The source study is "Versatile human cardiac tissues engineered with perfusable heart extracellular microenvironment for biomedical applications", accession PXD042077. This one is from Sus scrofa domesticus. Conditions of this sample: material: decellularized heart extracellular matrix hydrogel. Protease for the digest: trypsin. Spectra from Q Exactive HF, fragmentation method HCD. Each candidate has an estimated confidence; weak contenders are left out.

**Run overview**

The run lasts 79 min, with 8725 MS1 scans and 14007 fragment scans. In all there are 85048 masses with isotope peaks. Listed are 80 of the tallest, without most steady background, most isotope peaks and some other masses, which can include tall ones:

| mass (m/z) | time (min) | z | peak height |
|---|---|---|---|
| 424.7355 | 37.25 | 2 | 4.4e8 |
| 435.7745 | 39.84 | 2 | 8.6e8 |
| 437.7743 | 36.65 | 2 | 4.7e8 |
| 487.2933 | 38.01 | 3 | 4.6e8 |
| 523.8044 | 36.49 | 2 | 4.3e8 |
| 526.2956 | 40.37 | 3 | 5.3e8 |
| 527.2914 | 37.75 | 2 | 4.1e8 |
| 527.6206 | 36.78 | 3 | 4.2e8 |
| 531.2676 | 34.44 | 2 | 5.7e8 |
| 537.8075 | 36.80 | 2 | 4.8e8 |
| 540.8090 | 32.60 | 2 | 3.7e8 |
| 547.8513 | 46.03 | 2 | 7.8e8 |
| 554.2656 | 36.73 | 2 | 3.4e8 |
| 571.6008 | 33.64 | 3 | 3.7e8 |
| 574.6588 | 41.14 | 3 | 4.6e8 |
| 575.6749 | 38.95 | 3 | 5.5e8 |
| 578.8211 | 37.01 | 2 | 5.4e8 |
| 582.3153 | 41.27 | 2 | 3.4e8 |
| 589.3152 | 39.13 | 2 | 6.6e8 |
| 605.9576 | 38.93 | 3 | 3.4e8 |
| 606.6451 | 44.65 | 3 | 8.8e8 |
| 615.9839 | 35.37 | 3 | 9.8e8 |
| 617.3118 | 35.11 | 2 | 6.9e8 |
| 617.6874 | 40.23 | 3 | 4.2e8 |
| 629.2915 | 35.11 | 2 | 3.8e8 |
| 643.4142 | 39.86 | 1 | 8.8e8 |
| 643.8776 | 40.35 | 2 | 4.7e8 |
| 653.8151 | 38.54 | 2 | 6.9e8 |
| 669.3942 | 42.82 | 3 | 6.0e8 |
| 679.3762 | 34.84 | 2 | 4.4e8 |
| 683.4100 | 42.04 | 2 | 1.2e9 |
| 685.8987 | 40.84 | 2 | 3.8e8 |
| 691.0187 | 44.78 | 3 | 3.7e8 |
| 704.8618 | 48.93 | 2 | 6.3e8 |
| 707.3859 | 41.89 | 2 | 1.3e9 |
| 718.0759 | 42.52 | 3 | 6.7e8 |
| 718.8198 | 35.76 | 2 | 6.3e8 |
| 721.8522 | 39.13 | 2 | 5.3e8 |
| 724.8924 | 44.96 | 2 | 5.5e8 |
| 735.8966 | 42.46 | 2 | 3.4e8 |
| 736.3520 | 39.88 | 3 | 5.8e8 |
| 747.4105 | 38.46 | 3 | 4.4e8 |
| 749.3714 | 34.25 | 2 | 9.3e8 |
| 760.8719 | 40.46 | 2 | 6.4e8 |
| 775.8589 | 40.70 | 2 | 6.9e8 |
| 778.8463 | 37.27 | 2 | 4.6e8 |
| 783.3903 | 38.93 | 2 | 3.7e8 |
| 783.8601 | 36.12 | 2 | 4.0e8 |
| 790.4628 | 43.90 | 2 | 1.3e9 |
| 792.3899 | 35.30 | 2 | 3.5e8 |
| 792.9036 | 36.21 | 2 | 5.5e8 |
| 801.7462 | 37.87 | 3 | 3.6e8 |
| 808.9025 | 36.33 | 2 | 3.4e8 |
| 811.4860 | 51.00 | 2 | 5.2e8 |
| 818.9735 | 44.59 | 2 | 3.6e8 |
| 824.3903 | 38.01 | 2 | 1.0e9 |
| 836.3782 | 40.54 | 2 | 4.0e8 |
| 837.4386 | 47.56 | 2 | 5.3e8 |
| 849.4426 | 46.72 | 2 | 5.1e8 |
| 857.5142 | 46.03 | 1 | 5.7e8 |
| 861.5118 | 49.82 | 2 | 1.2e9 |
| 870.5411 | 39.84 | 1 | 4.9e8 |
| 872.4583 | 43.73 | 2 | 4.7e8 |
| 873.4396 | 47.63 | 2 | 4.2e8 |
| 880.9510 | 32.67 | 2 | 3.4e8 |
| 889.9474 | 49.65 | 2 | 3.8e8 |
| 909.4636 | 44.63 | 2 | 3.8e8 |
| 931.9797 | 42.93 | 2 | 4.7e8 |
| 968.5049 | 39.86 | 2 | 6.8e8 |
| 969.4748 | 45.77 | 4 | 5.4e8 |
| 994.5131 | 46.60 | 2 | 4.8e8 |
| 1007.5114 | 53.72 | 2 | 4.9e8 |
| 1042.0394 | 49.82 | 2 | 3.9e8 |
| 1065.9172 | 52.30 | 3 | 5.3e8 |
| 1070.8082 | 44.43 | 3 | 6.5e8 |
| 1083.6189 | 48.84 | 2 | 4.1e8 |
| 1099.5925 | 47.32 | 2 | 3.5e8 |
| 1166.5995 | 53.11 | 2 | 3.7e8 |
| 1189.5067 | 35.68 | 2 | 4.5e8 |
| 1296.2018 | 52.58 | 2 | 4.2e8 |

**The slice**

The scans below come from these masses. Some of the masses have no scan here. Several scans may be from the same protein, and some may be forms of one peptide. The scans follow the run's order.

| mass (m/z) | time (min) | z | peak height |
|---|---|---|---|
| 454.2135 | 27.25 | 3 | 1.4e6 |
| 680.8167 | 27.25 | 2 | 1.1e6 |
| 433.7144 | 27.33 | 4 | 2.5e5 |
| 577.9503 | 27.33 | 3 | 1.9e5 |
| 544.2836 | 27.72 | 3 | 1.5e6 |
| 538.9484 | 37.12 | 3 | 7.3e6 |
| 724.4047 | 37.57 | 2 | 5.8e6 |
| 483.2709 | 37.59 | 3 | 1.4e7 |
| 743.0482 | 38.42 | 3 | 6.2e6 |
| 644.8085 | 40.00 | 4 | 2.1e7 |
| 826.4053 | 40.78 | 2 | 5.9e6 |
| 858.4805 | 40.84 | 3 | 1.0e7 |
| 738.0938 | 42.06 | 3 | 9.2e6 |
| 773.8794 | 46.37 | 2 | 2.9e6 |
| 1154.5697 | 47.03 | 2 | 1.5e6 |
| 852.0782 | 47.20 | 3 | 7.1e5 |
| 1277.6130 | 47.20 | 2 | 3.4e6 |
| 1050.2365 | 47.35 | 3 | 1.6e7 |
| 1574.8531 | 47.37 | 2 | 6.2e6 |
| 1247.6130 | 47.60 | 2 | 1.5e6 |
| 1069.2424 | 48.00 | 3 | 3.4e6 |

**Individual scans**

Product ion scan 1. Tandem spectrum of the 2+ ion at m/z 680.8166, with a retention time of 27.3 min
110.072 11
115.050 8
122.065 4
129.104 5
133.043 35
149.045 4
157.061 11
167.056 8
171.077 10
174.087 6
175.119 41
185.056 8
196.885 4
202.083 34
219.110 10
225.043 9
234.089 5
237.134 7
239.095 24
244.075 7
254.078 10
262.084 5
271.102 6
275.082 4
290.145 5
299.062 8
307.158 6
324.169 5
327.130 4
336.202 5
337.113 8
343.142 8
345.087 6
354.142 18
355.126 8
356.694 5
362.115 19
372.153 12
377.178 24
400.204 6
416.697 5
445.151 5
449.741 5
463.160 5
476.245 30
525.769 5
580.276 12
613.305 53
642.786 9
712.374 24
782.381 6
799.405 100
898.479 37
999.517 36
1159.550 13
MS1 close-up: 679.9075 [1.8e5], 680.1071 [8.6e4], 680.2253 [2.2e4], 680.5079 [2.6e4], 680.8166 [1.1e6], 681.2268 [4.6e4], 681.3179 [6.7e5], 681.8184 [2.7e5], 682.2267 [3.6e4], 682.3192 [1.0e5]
Proposed peptide: SNC[Carbamidomethyl]TVSVHVSDR - 99%
Ion assignments:
| m/z | ion |
|---|---|
| 110.072 | H immonium |
| 133.043 | C(cam) immonium |
| 174.087 | a2 |
| 175.119 | y1 |
| 185.056 | b2-NH3 |
| 202.083 | b2 |
| 234.089 | int. C[Carbamidomethyl]T-CO |
| 237.134 | int. VH |
| 244.075 | int. C[Carbamidomethyl]T-H2O |
| 262.084 | int. C[Carbamidomethyl]T |
| 275.082 | int. NC[Carbamidomethyl] |
| 290.145 | y2 |
| 336.202 | int. VHV |
| 345.087 | b3-NH3 |
| 356.694 | y6++ |
| 362.115 | b3 |
| 377.178 | y3 |
| 400.204 | y7++ |
| 445.151 | b4-H2O |
| 449.741 | y8++ |
| 463.160 | b4 |
| 476.245 | y4 |
| 580.276 | y10++ |
| 613.305 | y5 |
| 712.374 | y6 |
| 782.381 | y7-NH3 |
| 799.405 | y7 |
| 898.479 | y8 |
| 999.517 | y9 |
| 1159.550 | y10 |

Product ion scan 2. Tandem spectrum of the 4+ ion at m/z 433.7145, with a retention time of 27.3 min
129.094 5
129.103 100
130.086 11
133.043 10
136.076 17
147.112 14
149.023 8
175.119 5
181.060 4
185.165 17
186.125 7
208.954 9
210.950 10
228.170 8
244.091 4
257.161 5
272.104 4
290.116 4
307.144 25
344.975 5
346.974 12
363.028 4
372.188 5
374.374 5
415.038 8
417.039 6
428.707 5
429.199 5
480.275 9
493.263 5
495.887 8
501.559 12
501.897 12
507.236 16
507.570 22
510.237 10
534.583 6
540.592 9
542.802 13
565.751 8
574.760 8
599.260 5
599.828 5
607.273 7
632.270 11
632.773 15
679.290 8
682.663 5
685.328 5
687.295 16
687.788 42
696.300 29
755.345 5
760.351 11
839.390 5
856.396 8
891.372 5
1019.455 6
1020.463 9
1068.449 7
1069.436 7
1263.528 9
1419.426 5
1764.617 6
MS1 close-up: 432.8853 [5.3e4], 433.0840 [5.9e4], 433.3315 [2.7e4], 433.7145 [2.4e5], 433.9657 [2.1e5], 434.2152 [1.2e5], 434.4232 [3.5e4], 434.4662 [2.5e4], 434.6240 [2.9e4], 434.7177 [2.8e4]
Proposed peptide: IVKQDEYTRYEC[Carbamidomethyl]K - 99%
Ion assignments:
| m/z | ion |
|---|---|
| 129.103 | y1-H2O |
| 130.086 | y1-NH3 |
| 133.043 | C(cam) immonium |
| 136.076 | Y immonium |
| 147.112 | y1 |
| 185.165 | a2 |
| 290.116 | y2-NH3 |
| 307.144 | y2 |
| 372.188 | int. KQD |
| 428.707 | y6++ |
| 507.236 | y11+++ |
| 507.570 | y11+++ isotope |
| 510.237 | y7++ |
| 565.751 | y8-H2O++ |
| 574.760 | y8++ |
| 599.260 | y4 |
| 632.270 | y9++ |
| 632.773 | y9++ isotope |
| 687.295 | y10-H2O++ |
| 687.788 | y10-NH3++ |
| 696.300 | y10++ |
| 755.345 | y5 |
| 760.351 | y11++ |
| 856.396 | y6 |
| 1019.455 | y7 |
| 1263.528 | y9 |

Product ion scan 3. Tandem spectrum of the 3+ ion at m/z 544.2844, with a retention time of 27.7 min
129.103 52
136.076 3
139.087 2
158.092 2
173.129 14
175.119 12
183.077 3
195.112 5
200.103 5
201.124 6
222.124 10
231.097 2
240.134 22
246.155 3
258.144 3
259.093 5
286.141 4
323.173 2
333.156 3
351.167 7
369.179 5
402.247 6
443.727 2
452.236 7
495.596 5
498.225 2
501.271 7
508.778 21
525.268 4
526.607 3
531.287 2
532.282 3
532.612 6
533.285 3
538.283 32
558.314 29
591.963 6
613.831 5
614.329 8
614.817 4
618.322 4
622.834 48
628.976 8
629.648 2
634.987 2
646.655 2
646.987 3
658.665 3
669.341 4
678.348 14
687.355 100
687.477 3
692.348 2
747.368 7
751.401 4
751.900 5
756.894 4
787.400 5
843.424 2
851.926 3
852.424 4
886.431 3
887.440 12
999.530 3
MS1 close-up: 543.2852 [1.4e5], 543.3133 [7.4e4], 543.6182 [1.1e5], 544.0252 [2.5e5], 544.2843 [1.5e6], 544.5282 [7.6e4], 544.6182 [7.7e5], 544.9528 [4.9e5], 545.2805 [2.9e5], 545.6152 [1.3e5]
Proposed peptide: EKEEVIRESENIR - 99%
Ion assignments:
| m/z | ion |
|---|---|
| 158.092 | y1-NH3 |
| 175.119 | y1 |
| 231.097 | int. EE-CO |
| 240.134 | b2-H2O |
| 258.144 | b2 |
| 259.093 | int. EE |
| 369.179 | b3-H2O |
| 402.247 | y3 |
| 443.727 | y7-NH3++ |
| 452.236 | y7++ |
| 498.225 | b4-H2O |
| 501.271 | y12+++ |
| 508.778 | y8++ |
| 531.287 | y4 |
| 538.283 | parent-H2O+++ |
| 558.314 | y9++ |
| 613.831 | y10-H2O++ |
| 614.329 | y10-NH3++ |
| 618.322 | y5 |
| 622.834 | y10++ |
| 678.348 | y11-H2O++ |
| 687.355 | y11++ |
| 747.368 | y6 |
| 751.401 | y12++ |
| 751.900 | y12++ isotope |
| 886.431 | y7-NH3 |
| 999.530 | y8-NH3 |

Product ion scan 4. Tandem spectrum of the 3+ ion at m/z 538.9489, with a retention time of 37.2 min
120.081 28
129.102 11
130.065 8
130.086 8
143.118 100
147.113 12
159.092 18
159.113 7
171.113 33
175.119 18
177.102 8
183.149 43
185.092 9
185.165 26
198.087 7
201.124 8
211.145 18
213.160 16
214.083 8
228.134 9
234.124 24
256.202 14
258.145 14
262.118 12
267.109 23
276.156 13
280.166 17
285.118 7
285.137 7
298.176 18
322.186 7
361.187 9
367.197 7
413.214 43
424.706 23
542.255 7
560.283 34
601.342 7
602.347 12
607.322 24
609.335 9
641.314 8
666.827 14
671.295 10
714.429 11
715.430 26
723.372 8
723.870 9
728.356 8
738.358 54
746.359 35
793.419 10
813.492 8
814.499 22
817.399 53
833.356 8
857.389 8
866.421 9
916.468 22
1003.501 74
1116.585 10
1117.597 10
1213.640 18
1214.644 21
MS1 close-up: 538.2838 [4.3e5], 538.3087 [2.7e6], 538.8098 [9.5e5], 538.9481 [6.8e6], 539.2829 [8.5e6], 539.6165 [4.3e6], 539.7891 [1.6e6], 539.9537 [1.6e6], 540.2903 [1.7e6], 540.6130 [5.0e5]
Proposed peptide: VAGSSPISVAWFHEK - 99%
Ion assignments:
| m/z | ion |
|---|---|
| 120.081 | F immonium |
| 129.102 | y1-H2O |
| 130.086 | y1-NH3 |
| 143.118 | a2 |
| 147.113 | y1 |
| 159.092 | W immonium |
| 171.113 | b2 |
| 183.149 | int. PI-CO |
| 185.092 | int. SP |
| 201.124 | int. IS |
| 211.145 | int. PI |
| 228.134 | b3 |
| 258.145 | y2-H2O |
| 267.109 | int. HE |
| 276.156 | y2 |
| 280.166 | int. SPI-H2O |
| 298.176 | int. SPI |
| 413.214 | y3 |
| 542.255 | int. AWFH |
| 560.283 | y4 |
| 607.322 | y10++ |
| 728.356 | y5-H2O |
| 746.359 | y5 |
| 817.399 | y6 |
| 916.468 | y7 |
| 1003.501 | y8 |
| 1116.585 | y9 |
| 1117.597 | y9 isotope |
| 1213.640 | y10 |
| 1214.644 | y10 isotope |
Probably mixed in: NFVINVVNR [z=2] - y1 175.119, b2 262.118, b3 361.187, y5 601.342, y6 714.429, y7 813.492

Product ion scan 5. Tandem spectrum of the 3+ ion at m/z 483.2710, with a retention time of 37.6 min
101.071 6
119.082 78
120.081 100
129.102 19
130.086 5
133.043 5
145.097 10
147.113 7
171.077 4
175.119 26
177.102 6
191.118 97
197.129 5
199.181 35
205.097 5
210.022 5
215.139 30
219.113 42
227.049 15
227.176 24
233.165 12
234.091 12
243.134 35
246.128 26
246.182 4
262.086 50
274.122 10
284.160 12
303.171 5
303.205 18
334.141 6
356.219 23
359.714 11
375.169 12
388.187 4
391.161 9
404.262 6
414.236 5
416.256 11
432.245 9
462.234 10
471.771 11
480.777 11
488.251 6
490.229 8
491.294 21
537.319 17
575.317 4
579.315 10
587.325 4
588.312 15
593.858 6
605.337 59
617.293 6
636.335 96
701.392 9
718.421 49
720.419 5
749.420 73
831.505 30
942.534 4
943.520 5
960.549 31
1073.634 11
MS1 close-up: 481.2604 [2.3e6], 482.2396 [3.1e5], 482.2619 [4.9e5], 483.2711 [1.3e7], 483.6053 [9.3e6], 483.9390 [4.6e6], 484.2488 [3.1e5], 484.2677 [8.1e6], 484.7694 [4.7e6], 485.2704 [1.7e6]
Proposed peptide: TC[Carbamidomethyl]ILEILNSTKR - 99%
Ion assignments:
| m/z | ion |
|---|---|
| 133.043 | C(cam) immonium |
| 175.119 | y1 |
| 234.091 | a2 |
| 262.086 | b2 |
| 303.171 | y5++ |
| 356.219 | int. ILE |
| 359.714 | y6++ |
| 375.169 | b3 |
| 404.262 | y3 |
| 416.256 | y7++ |
| 471.771 | y8-H2O++ |
| 480.777 | y8++ |
| 488.251 | b4 |
| 491.294 | y4 |
| 537.319 | y9++ |
| 587.325 | y5-H2O |
| 588.312 | y5-NH3 |
| 593.858 | y10++ |
| 605.337 | y5 |
| 617.293 | b5 |
| 701.392 | y6-NH3 |
| 718.421 | y6 |
| 831.505 | y7 |
| 942.534 | y8-H2O |
| 943.520 | y8-NH3 |
| 960.549 | y8 |
| 1073.634 | y9 |

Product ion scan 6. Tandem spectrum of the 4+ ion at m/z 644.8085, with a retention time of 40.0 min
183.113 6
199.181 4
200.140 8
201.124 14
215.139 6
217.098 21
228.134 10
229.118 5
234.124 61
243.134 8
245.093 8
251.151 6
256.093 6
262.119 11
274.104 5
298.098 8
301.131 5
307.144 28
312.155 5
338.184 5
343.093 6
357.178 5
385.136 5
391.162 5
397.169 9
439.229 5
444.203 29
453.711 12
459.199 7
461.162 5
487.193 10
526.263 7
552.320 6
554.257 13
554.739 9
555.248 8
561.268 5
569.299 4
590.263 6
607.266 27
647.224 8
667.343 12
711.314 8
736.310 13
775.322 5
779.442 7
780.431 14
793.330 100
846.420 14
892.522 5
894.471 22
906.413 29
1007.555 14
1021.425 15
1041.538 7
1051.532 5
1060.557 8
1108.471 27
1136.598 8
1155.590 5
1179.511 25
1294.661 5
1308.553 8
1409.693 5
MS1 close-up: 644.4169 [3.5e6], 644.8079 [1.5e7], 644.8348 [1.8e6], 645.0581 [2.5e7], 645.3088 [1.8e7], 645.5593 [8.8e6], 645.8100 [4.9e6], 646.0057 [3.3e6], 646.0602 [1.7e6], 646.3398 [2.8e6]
Proposed peptide: NFDTSLHILNLEASDIGEYHC[Carbamidomethyl]K - 99%
Ion assignments:
| m/z | ion |
|---|---|
| 183.113 | int. SL-H2O |
| 200.140 | int. LN-CO |
| 201.124 | int. SL |
| 215.139 | int. LE-CO |
| 228.134 | int. LN |
| 229.118 | int. DI |
| 234.124 | a2 |
| 243.134 | int. LE |
| 245.093 | b2-NH3 |
| 251.151 | int. LH |
| 256.093 | int. ASD-H2O |
| 262.119 | b2 |
| 274.104 | int. ASD |
| 298.098 | int. HC[Carbamidomethyl] |
| 301.131 | int. YH |
| 307.144 | y2 |
| 338.184 | int. SLH |
| 357.178 | int. NLE |
| 397.169 | y6++ |
| 439.229 | int. TSLH |
| 444.203 | y3 |
| 453.711 | y7++ |
| 461.162 | b4-NH3 |
| 487.193 | int. GEYH |
| 554.739 | y9++ |
| 590.263 | y10++ |
| 607.266 | y4 |
| 736.310 | y5 |
| 775.322 | y6-H2O |
| 793.330 | y6 |
| 906.413 | y7 |
| 1041.538 | b9 |
| 1108.471 | y9 |
| 1155.590 | b10 |
| 1179.511 | y10 |
| 1308.553 | y11 |

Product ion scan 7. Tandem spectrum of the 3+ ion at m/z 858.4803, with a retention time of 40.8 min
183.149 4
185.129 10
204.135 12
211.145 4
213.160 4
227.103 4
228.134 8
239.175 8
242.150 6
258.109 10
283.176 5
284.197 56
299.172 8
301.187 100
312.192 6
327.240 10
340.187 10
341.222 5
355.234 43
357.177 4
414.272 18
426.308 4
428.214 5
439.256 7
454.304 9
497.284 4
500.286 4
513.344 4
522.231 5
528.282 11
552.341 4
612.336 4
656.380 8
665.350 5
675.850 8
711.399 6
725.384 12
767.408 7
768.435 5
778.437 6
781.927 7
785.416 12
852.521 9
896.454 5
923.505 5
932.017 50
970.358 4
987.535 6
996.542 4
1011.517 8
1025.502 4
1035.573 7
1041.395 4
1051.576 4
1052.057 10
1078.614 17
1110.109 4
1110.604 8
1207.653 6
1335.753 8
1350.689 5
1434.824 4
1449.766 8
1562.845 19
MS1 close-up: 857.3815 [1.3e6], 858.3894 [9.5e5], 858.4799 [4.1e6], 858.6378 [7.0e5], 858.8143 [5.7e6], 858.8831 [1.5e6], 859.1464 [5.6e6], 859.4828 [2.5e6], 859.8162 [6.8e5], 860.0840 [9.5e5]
Proposed peptide: AVLAVQEPPSFVKEPEPLEVLPGK - 99%
Ion assignments:
| m/z | ion |
|---|---|
| 183.149 | int. PL-CO |
| 185.129 | int. LA |
| 204.135 | y2 |
| 211.145 | int. PL |
| 213.160 | int. VL |
| 227.103 | int. EP |
| 228.134 | int. VQ |
| 258.109 | int. QE |
| 283.176 | y3-H2O |
| 284.197 | b3 |
| 299.172 | int. AVQ |
| 301.187 | y3 |
| 327.240 | a4 |
| 340.187 | int. EPL |
| 355.234 | b4 |
| 357.177 | int. VQE |
| 414.272 | y4 |
| 426.308 | a5 |
| 428.214 | int. AVQE |
| 439.256 | int. PLEV |
| 454.304 | b5 |
| 513.344 | y5 |
| 528.282 | int. PPSFV |
| 552.341 | int. PLEVL |
| 656.380 | int. PPSFVK |
| 665.350 | int. PEPLEV |
| 711.399 | b7 |
| 852.521 | y8 |
| 923.505 | y17-NH3++ |
| 932.017 | y17++ |
| 987.535 | y18-H2O++ |
| 996.542 | y18++ |
| 1052.057 | y19-NH3++ |
| 1078.614 | y10 |
| 1110.109 | y20++ |
| 1110.604 | y20++ isotope |
| 1207.653 | y11 |
| 1335.753 | y12 |
| 1434.824 | y13 |

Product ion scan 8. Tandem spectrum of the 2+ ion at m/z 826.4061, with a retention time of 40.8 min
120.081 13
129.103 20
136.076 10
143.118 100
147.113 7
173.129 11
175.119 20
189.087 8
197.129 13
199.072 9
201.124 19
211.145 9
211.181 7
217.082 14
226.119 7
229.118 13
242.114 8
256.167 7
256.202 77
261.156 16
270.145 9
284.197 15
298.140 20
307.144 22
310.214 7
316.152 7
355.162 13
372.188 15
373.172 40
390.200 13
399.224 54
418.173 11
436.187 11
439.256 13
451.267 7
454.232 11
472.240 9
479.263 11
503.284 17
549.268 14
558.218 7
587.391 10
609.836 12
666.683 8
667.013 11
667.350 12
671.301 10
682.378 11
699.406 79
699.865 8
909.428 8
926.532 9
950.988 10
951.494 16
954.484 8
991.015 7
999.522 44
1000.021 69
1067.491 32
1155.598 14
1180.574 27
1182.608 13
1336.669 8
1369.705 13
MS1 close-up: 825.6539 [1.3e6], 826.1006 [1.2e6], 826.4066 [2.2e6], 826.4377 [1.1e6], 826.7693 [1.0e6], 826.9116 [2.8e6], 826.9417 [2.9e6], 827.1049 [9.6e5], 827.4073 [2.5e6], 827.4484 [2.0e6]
Proposed peptide: DTVGVLGTSC[Carbamidomethyl]ILEC[Carbamidomethyl]K - 99%
Ion assignments:
| m/z | ion |
|---|---|
| 129.103 | y1-H2O |
| 147.113 | y1 |
| 189.087 | a2 |
| 199.072 | b2-H2O |
| 217.082 | b2 |
| 256.167 | int. VGV |
| 298.140 | b3-H2O |
| 307.144 | y2 |
| 316.152 | b3 |
| 355.162 | b4-H2O |
| 373.172 | b4 |
| 418.173 | y3-H2O |
| 436.187 | y3 |
| 454.232 | b5-H2O |
| 472.240 | b5 |
| 549.268 | y4 |
| 909.428 | y7 |
| 1067.491 | y9 |
| 1180.574 | y10 |
| 1336.669 | y12 |

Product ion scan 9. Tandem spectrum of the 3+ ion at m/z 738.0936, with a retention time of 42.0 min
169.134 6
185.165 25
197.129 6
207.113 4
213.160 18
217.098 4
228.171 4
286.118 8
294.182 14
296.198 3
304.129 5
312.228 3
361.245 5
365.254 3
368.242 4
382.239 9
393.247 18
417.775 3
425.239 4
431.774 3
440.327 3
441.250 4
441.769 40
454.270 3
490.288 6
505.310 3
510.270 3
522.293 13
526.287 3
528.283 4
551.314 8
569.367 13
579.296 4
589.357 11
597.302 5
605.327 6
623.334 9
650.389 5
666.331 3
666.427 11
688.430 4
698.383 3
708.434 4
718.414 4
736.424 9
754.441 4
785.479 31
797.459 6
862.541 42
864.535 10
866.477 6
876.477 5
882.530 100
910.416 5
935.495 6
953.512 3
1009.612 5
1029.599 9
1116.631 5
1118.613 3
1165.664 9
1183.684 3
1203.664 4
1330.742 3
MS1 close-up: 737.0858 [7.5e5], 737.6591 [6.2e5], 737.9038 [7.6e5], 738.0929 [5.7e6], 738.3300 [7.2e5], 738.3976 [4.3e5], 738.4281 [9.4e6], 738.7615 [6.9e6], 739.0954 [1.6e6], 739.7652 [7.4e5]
Proposed peptide: VIVKEPPVFSSFPPVVETLK - 99%
Ion assignments:
| m/z | ion |
|---|---|
| 169.134 | int. PV-CO |
| 185.165 | a2 |
| 197.129 | int. PV |
| 213.160 | b2 |
| 228.171 | int. VK |
| 294.182 | int. PPV |
| 296.198 | int. PVV |
| 312.228 | b3 |
| 361.245 | y3 |
| 382.239 | b7++ |
| 393.247 | y7++ |
| 425.239 | int. PVVE |
| 431.774 | b8++ |
| 440.327 | b4 |
| 441.250 | int. PPVF |
| 441.769 | y8++ |
| 454.270 | int. VKEP |
| 490.288 | y4 |
| 505.310 | b9++ |
| 522.293 | int. PPVVE |
| 526.287 | int. PVVET |
| 528.283 | int. PPVFS |
| 569.367 | b5 |
| 589.357 | y5 |
| 688.430 | y6 |
| 785.479 | y7 |
| 862.541 | b8 |
| 882.530 | y8 |
| 1009.612 | b9 |
| 1029.599 | y9 |
| 1116.631 | y10 |
| 1165.664 | b11-H2O |
| 1183.684 | b11 |
| 1203.664 | y11 |
| 1330.742 | b12 |

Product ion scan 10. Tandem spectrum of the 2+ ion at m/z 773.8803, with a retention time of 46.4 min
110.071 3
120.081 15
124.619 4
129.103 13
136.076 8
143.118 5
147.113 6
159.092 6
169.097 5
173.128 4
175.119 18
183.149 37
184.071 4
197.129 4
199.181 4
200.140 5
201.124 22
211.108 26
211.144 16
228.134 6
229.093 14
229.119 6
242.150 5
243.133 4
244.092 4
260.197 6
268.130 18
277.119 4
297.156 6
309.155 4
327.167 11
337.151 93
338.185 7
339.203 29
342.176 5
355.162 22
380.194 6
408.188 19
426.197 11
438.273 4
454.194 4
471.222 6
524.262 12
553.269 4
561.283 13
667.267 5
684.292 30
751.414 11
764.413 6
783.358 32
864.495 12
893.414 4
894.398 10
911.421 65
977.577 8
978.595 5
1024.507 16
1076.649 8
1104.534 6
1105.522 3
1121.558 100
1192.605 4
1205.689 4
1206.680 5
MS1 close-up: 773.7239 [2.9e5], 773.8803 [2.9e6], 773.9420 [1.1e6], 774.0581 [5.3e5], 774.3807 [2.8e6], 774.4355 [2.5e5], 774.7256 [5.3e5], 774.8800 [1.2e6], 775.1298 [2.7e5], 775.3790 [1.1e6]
Proposed peptide: LN[Ammonia-loss]GSAPIQVC[Carbamidomethyl]WYR - 65%; or another sequence or form - 35%
Ion assignments:
| m/z | ion |
|---|---|
| 136.076 | Y immonium |
| 159.092 | W immonium |
| 169.097 | int. AP |
| 175.119 | y1 |
| 183.149 | int. PI-CO |
| 200.140 | int. QV-CO |
| 211.108 | b2 |
| 211.144 | int. PI |
| 228.134 | int. QV |
| 242.150 | int. IQ |
| 268.130 | b3 |
| 327.167 | a4 |
| 337.151 | b4-H2O |
| 338.185 | y2 |
| 339.203 | int. PIQ |
| 355.162 | b4 |
| 408.188 | b5-H2O |
| 426.197 | b5 |
| 438.273 | int. PIQV |
| 524.262 | y3 |
| 561.283 | y8++ |
| 667.267 | y4-NH3 |
| 684.292 | y4 |
| 783.358 | y5 |
| 894.398 | y6-NH3 |
| 911.421 | y6 |
| 1024.507 | y7 |
| 1104.534 | y8-NH3 |
| 1121.558 | y8 |
| 1192.605 | y9 |

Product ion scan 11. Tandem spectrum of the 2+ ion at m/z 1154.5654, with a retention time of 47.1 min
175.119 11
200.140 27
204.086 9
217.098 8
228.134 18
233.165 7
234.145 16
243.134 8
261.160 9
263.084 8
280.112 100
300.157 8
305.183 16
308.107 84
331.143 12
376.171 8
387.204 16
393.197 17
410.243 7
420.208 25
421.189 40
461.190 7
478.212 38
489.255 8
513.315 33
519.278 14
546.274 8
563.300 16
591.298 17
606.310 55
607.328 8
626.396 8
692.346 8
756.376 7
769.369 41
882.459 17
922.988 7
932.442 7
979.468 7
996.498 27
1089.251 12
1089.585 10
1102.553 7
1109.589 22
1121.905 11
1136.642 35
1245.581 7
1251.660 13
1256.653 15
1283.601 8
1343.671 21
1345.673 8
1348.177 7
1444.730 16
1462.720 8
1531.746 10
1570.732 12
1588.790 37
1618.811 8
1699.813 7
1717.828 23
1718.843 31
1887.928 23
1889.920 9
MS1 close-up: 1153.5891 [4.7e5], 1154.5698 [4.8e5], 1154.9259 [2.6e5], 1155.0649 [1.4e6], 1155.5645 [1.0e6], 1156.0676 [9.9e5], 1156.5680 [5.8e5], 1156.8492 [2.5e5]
Proposed peptide: C[Carbamidomethyl]FIGLEGSTSFLNLYSVDASK - 99%
Ion assignments:
| m/z | ion |
|---|---|
| 200.140 | int. LN-CO |
| 228.134 | int. LN |
| 233.165 | int. FI-CO |
| 234.145 | y2 |
| 243.134 | int. LE |
| 261.160 | int. FI |
| 280.112 | a2 |
| 300.157 | int. GLE |
| 305.183 | y3 |
| 308.107 | b2 |
| 393.197 | a3 |
| 420.208 | y4 |
| 421.189 | b3 |
| 478.212 | b4 |
| 519.278 | y5 |
| 563.300 | a5 |
| 591.298 | b5 |
| 606.310 | y6 |
| 769.369 | y7 |
| 882.459 | y8 |
| 979.468 | y9-NH3 |
| 996.498 | y9 |
| 1109.589 | y10 |
| 1256.653 | y11 |
| 1343.671 | y12 |
| 1444.730 | y13 |
| 1531.746 | y14 |
| 1588.790 | y15 |
| 1699.813 | y16-H2O |
| 1717.828 | y16 |
| 1718.843 | y16 isotope |
| 1887.928 | y18 |

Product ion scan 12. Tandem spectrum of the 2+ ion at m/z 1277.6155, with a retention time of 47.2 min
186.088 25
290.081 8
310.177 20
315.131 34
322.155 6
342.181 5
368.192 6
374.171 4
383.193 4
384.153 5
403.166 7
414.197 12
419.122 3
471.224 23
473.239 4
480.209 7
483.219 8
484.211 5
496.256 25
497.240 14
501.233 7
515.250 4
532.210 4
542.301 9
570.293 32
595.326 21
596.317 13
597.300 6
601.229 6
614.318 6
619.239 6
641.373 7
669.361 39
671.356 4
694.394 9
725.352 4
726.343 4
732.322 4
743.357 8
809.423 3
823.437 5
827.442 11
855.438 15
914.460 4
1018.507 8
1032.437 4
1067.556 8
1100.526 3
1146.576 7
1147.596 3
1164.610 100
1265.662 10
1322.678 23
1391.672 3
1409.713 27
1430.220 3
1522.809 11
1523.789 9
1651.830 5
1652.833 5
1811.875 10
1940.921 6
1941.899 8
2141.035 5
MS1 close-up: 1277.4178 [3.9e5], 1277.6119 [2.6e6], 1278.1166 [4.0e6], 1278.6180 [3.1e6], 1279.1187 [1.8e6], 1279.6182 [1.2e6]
Proposed peptide: NAEVSLEC[Carbamidomethyl]ELSGTPPFEVVWYK - 99%
Ion assignments:
| m/z | ion |
|---|---|
| 186.088 | b2 |
| 290.081 | int. EC[Carbamidomethyl] |
| 310.177 | y2 |
| 315.131 | b3 |
| 342.181 | int. PPF |
| 374.171 | int. PFE |
| 403.166 | int. LEC[Carbamidomethyl] |
| 414.197 | b4 |
| 419.122 | int. EC[Carbamidomethyl]E |
| 471.224 | int. PPFE |
| 473.239 | a5 |
| 483.219 | b5-H2O |
| 484.211 | b5-NH3 |
| 496.256 | y3 |
| 501.233 | b5 |
| 532.210 | int. LEC[Carbamidomethyl]E |
| 570.293 | int. PPFEV |
| 595.326 | y4 |
| 614.318 | b6 |
| 669.361 | int. PPFEVV |
| 694.394 | y5 |
| 725.352 | b7-H2O |
| 743.357 | b7 |
| 823.437 | y6 |
| 1018.507 | y17-H2O++ |
| 1032.437 | b9 |
| 1067.556 | y8 |
| 1147.596 | y9-NH3 |
| 1164.610 | y9 |
| 1265.662 | y10 |
| 1322.678 | y11 |
| 1409.713 | y12 |
| 1522.809 | y13 |
| 1651.830 | y14 |
| 1652.833 | y14 isotope |
| 1811.875 | y15 |
| 1940.921 | y16 |
| 1941.899 | b18-H2O |
| 2141.035 | y18 |

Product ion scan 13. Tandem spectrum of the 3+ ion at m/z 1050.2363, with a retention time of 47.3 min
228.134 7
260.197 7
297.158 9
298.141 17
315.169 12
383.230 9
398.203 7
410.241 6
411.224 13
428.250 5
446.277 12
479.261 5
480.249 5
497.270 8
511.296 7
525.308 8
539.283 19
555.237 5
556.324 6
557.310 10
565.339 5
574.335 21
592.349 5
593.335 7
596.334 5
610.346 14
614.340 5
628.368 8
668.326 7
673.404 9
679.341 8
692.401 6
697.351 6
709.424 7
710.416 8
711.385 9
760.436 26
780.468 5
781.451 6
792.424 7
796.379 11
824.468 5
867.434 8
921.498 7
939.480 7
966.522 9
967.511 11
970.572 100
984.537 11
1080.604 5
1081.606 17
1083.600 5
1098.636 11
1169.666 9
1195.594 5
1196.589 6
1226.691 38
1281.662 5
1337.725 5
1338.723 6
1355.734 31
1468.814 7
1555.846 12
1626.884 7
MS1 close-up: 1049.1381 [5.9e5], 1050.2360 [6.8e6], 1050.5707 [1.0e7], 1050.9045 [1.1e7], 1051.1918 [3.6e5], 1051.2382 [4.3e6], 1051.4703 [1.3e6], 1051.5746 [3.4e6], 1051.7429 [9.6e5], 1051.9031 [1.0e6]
Proposed peptide: LNSLTVVAGEPAELQASIEGAQPISVQWLK - 99%
Ion assignments:
| m/z | ion |
|---|---|
| 228.134 | b2 |
| 260.197 | y2 |
| 297.158 | b3-H2O |
| 298.141 | b3-NH3 |
| 315.169 | b3 |
| 410.241 | b4-H2O |
| 411.224 | b4-NH3 |
| 428.250 | b4 |
| 446.277 | y3 |
| 525.308 | int. PISVQ |
| 539.283 | int. PAELQ |
| 556.324 | y4-H2O |
| 557.310 | y4-NH3 |
| 574.335 | y4 |
| 628.368 | b6 |
| 673.404 | y5 |
| 709.424 | b7-H2O |
| 710.416 | b7-NH3 |
| 711.385 | int. PISVQW |
| 760.436 | y6 |
| 780.468 | b8-H2O |
| 781.451 | b8-NH3 |
| 966.522 | b10-H2O |
| 967.511 | b10-NH3 |
| 970.572 | y8 |
| 984.537 | b10 |
| 1098.636 | y9 |
| 1169.666 | y10 |
| 1226.691 | y11 |
| 1281.662 | b13 |
| 1337.725 | y12-H2O |
| 1338.723 | y12-H2O isotope |
| 1355.734 | y12 |
| 1468.814 | y13 |
| 1555.846 | y14 |
| 1626.884 | y15 |

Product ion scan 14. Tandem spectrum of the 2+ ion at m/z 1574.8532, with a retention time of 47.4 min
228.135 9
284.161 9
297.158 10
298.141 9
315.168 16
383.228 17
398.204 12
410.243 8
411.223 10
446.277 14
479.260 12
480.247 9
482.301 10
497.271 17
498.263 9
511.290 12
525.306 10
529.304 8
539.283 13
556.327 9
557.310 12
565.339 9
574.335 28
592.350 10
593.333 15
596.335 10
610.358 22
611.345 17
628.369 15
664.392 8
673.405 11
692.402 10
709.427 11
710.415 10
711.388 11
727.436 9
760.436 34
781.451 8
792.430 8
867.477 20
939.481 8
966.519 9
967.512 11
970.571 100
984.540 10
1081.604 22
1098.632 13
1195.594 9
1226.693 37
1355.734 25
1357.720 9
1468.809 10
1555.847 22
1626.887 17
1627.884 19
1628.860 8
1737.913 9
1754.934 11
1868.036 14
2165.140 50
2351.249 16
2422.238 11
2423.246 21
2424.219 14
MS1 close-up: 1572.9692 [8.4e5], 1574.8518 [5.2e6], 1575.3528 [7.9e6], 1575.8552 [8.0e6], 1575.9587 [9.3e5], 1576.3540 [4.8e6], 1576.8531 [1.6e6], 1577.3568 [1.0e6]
Same neutral mass as scan 13, in a different charge state and at about the same time. Recurring here: scan 13's y6, y8, y9, y11, y12, y13, y14 and y15.
Proposed peptide: LNSLTVVAGEPAELQASIEGAQPISVQWLK - 98%
Ion assignments:
| m/z | ion |
|---|---|
| 228.135 | b2 |
| 297.158 | b3-H2O |
| 298.141 | b3-NH3 |
| 315.168 | b3 |
| 410.243 | b4-H2O |
| 411.223 | b4-NH3 |
| 446.277 | y3 |
| 511.290 | b5-H2O |
| 525.306 | int. PISVQ |
| 529.304 | b5 |
| 539.283 | int. PAELQ |
| 556.327 | y4-H2O |
| 557.310 | y4-NH3 |
| 574.335 | y4 |
| 610.358 | b6-H2O |
| 611.345 | b6-NH3 |
| 628.369 | b6 |
| 673.405 | y5 |
| 709.427 | b7-H2O |
| 710.415 | b7-NH3 |
| 711.388 | int. PISVQW |
| 727.436 | b7 |
| 760.436 | y6 |
| 781.451 | b8-NH3 |
| 966.519 | b10-H2O |
| 967.512 | b10-NH3 |
| 970.571 | y8 |
| 984.540 | b10 |
| 1081.604 | b11 |
| 1098.632 | y9 |
| 1226.693 | y11 |
| 1355.734 | y12 |
| 1468.809 | y13 |
| 1555.847 | y14 |
| 1626.887 | y15 |
| 1627.884 | y15 isotope |
| 1737.913 | y16-NH3 |
| 1754.934 | y16 |
| 1868.036 | y17 |
| 2165.140 | y20 |
| 2351.249 | y22 |
| 2422.238 | y23 |
| 2423.246 | y23 isotope |

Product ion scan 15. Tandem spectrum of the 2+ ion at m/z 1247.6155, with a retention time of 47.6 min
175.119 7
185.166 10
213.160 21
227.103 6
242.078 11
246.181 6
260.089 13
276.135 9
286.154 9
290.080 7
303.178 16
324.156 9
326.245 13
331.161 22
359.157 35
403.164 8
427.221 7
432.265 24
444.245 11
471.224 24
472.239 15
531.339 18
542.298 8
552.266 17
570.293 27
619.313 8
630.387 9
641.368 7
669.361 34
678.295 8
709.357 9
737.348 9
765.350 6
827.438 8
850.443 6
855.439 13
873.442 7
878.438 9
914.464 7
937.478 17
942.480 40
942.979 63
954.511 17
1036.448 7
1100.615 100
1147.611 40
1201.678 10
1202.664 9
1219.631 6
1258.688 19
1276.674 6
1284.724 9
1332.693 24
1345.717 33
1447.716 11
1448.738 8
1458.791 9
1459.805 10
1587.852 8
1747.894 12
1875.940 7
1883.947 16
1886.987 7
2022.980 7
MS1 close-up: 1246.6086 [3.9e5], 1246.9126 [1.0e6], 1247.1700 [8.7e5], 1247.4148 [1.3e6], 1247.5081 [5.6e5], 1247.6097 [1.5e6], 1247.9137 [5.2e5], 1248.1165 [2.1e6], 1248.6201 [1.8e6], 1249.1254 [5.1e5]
Proposed peptide: GSDVIFQC[Carbamidomethyl]EISGTPPFEVVWVK - 90%
Ion assignments:
| m/z | ion |
|---|---|
| 242.078 | b3-H2O |
| 246.181 | y2 |
| 260.089 | b3 |
| 331.161 | a4 |
| 359.157 | b4 |
| 403.164 | int. C[Carbamidomethyl]EI |
| 432.265 | y3 |
| 444.245 | a5 |
| 471.224 | int. PPFE |
| 472.239 | b5 |
| 531.339 | y4 |
| 570.293 | int. PPFEV |
| 619.313 | b6 |
| 630.387 | y5 |
| 669.361 | int. PPFEVV |
| 1036.448 | b9 |
| 1100.615 | y9 |
| 1201.678 | y10 |
| 1258.688 | y11 |
| 1345.717 | y12 |
| 1458.791 | y13 |
| 1459.805 | y13 isotope |
| 1587.852 | y14 |
| 1747.894 | y15 |
| 1875.940 | y16 |
| 2022.980 | y17 |

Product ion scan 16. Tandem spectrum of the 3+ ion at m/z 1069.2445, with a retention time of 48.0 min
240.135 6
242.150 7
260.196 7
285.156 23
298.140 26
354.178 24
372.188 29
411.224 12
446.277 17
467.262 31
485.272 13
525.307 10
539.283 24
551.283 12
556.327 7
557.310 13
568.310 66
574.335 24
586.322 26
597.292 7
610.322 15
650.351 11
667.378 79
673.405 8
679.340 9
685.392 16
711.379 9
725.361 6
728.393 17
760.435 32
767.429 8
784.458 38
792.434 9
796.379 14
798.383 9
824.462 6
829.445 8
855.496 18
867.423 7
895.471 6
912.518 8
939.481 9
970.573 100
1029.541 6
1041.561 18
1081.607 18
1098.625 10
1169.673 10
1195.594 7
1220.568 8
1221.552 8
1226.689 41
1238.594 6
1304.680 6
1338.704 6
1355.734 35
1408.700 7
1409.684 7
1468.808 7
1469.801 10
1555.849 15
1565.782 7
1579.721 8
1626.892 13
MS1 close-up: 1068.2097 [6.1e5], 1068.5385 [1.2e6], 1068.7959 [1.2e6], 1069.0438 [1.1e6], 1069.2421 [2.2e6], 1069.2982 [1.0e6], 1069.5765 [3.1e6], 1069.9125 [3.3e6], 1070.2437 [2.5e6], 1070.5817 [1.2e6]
Against scan 14, this peptide measures about 57.02 Da heavier. Recurring here: that scan's y6, y8, y9, y11, y12, y13, y14 and y15. Shifted by that mass: that scan's b2 to 285.156, b3 to 372.188, b5 to 586.322, b6 to 685.392, b7 to 784.458.
Proposed peptide: [Carbamidomethyl]-LNSLTVVAGEPAELQASIEGAQPISVQWLK - 75%; or another sequence or form - 25%
Ion assignments:
| m/z | ion |
|---|---|
| 242.150 | int. LQ |
| 260.196 | y2 |
| 285.156 | b2 |
| 298.140 | int. EPA |
| 354.178 | b3-H2O |
| 372.188 | b3 |
| 411.224 | int. PAEL |
| 446.277 | y3 |
| 467.262 | b4-H2O |
| 485.272 | b4 |
| 525.307 | int. PISVQ |
| 539.283 | int. PAELQ |
| 556.327 | y4-H2O |
| 557.310 | y4-NH3 |
| 568.310 | b5-H2O |
| 574.335 | y4 |
| 586.322 | b5 |
| 610.322 | int. PAELQA |
| 667.378 | b6-H2O |
| 673.405 | y5 |
| 685.392 | b6 |
| 711.379 | int. PISVQW |
| 760.435 | y6 |
| 767.429 | b7-NH3 |
| 784.458 | b7 |
| 855.496 | b8 |
| 912.518 | b9 |
| 970.573 | y8 |
| 1041.561 | b10 |
| 1081.607 | y9-NH3 |
| 1098.625 | y9 |
| 1169.673 | y10 |
| 1226.689 | y11 |
| 1338.704 | b13 |
| 1355.734 | y12 |
| 1468.808 | y13 |
| 1469.801 | y13 isotope |
| 1555.849 | y14 |
| 1626.892 | y15 |

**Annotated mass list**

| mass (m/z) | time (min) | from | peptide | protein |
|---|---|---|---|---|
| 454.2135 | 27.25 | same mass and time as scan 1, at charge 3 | SNC[Carbamidomethyl]TVSVHVSDR | Titin (A0A480SN35) |
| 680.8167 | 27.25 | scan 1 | SNC[Carbamidomethyl]TVSVHVSDR | Titin (A0A480SN35) |
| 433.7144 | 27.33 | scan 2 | IVKQDEYTRYEC[Carbamidomethyl]K | Titin (A0A480SN35) |
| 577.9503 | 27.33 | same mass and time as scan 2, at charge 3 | IVKQDEYTRYEC[Carbamidomethyl]K | Titin (A0A480SN35) |
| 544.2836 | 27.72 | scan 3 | EKEEVIRESENIR | Titin (A0A480SN35) |
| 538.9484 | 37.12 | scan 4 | VAGSSPISVAWFHEK | Titin (A0A480SN35) |
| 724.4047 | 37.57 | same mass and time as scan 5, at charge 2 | TC[Carbamidomethyl]ILEILNSTKR | Titin (A0A480SN35) |
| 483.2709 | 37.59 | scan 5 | TC[Carbamidomethyl]ILEILNSTKR | Titin (A0A480SN35) |
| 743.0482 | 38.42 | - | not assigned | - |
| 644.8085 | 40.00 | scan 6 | NFDTSLHILNLEASDIGEYHC[Carbamidomethyl]K | Titin (A0A480SN35) |
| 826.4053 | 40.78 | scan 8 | DTVGVLGTSC[Carbamidomethyl]ILEC[Carbamidomethyl]K | Titin (A0A480SN35) |
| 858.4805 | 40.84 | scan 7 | AVLAVQEPPSFVKEPEPLEVLPGK | Titin (A0A480SN35) |
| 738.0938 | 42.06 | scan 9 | VIVKEPPVFSSFPPVVETLK | Titin (A0A480SN35) |
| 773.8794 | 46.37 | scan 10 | LN[Ammonia-loss]GSAPIQVC[Carbamidomethyl]WYR (uncertain) | Titin (A0A480SN35), if the peptide is right |
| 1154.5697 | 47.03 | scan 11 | C[Carbamidomethyl]FIGLEGSTSFLNLYSVDASK | Titin (A0A480SN35) |
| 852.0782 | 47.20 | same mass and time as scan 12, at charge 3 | NAEVSLEC[Carbamidomethyl]ELSGTPPFEVVWYK | Titin (A0A480SN35) |
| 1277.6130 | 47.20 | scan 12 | NAEVSLEC[Carbamidomethyl]ELSGTPPFEVVWYK | Titin (A0A480SN35) |
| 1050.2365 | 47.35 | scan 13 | LNSLTVVAGEPAELQASIEGAQPISVQWLK | Titin (A0A480SN35) |
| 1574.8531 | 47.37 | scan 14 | LNSLTVVAGEPAELQASIEGAQPISVQWLK | Titin (A0A480SN35) |
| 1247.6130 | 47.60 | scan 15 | GSDVIFQC[Carbamidomethyl]EISGTPPFEVVWVK | Titin (A0A480SN35) |
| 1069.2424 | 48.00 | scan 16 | [Carbamidomethyl]-LNSLTVVAGEPAELQASIEGAQPISVQWLK (uncertain) | Titin (A0A480SN35), if the peptide is right |

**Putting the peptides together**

- Scans 1, 2, 3, 4, 5, 6, 7, 8, 9, 11, 12, 13, 14 and 15: 13 peptides of Titin (A0A480SN35). These scans cover residues 843-863, 978-1019, 1083-1125, 1275-1304, 1352-1375, 1507-1518, 1939-1960, 1977-1998, 2193-2204 and 2783-2795 of its 28113 residues. Scans 10 and 16 may belong here too.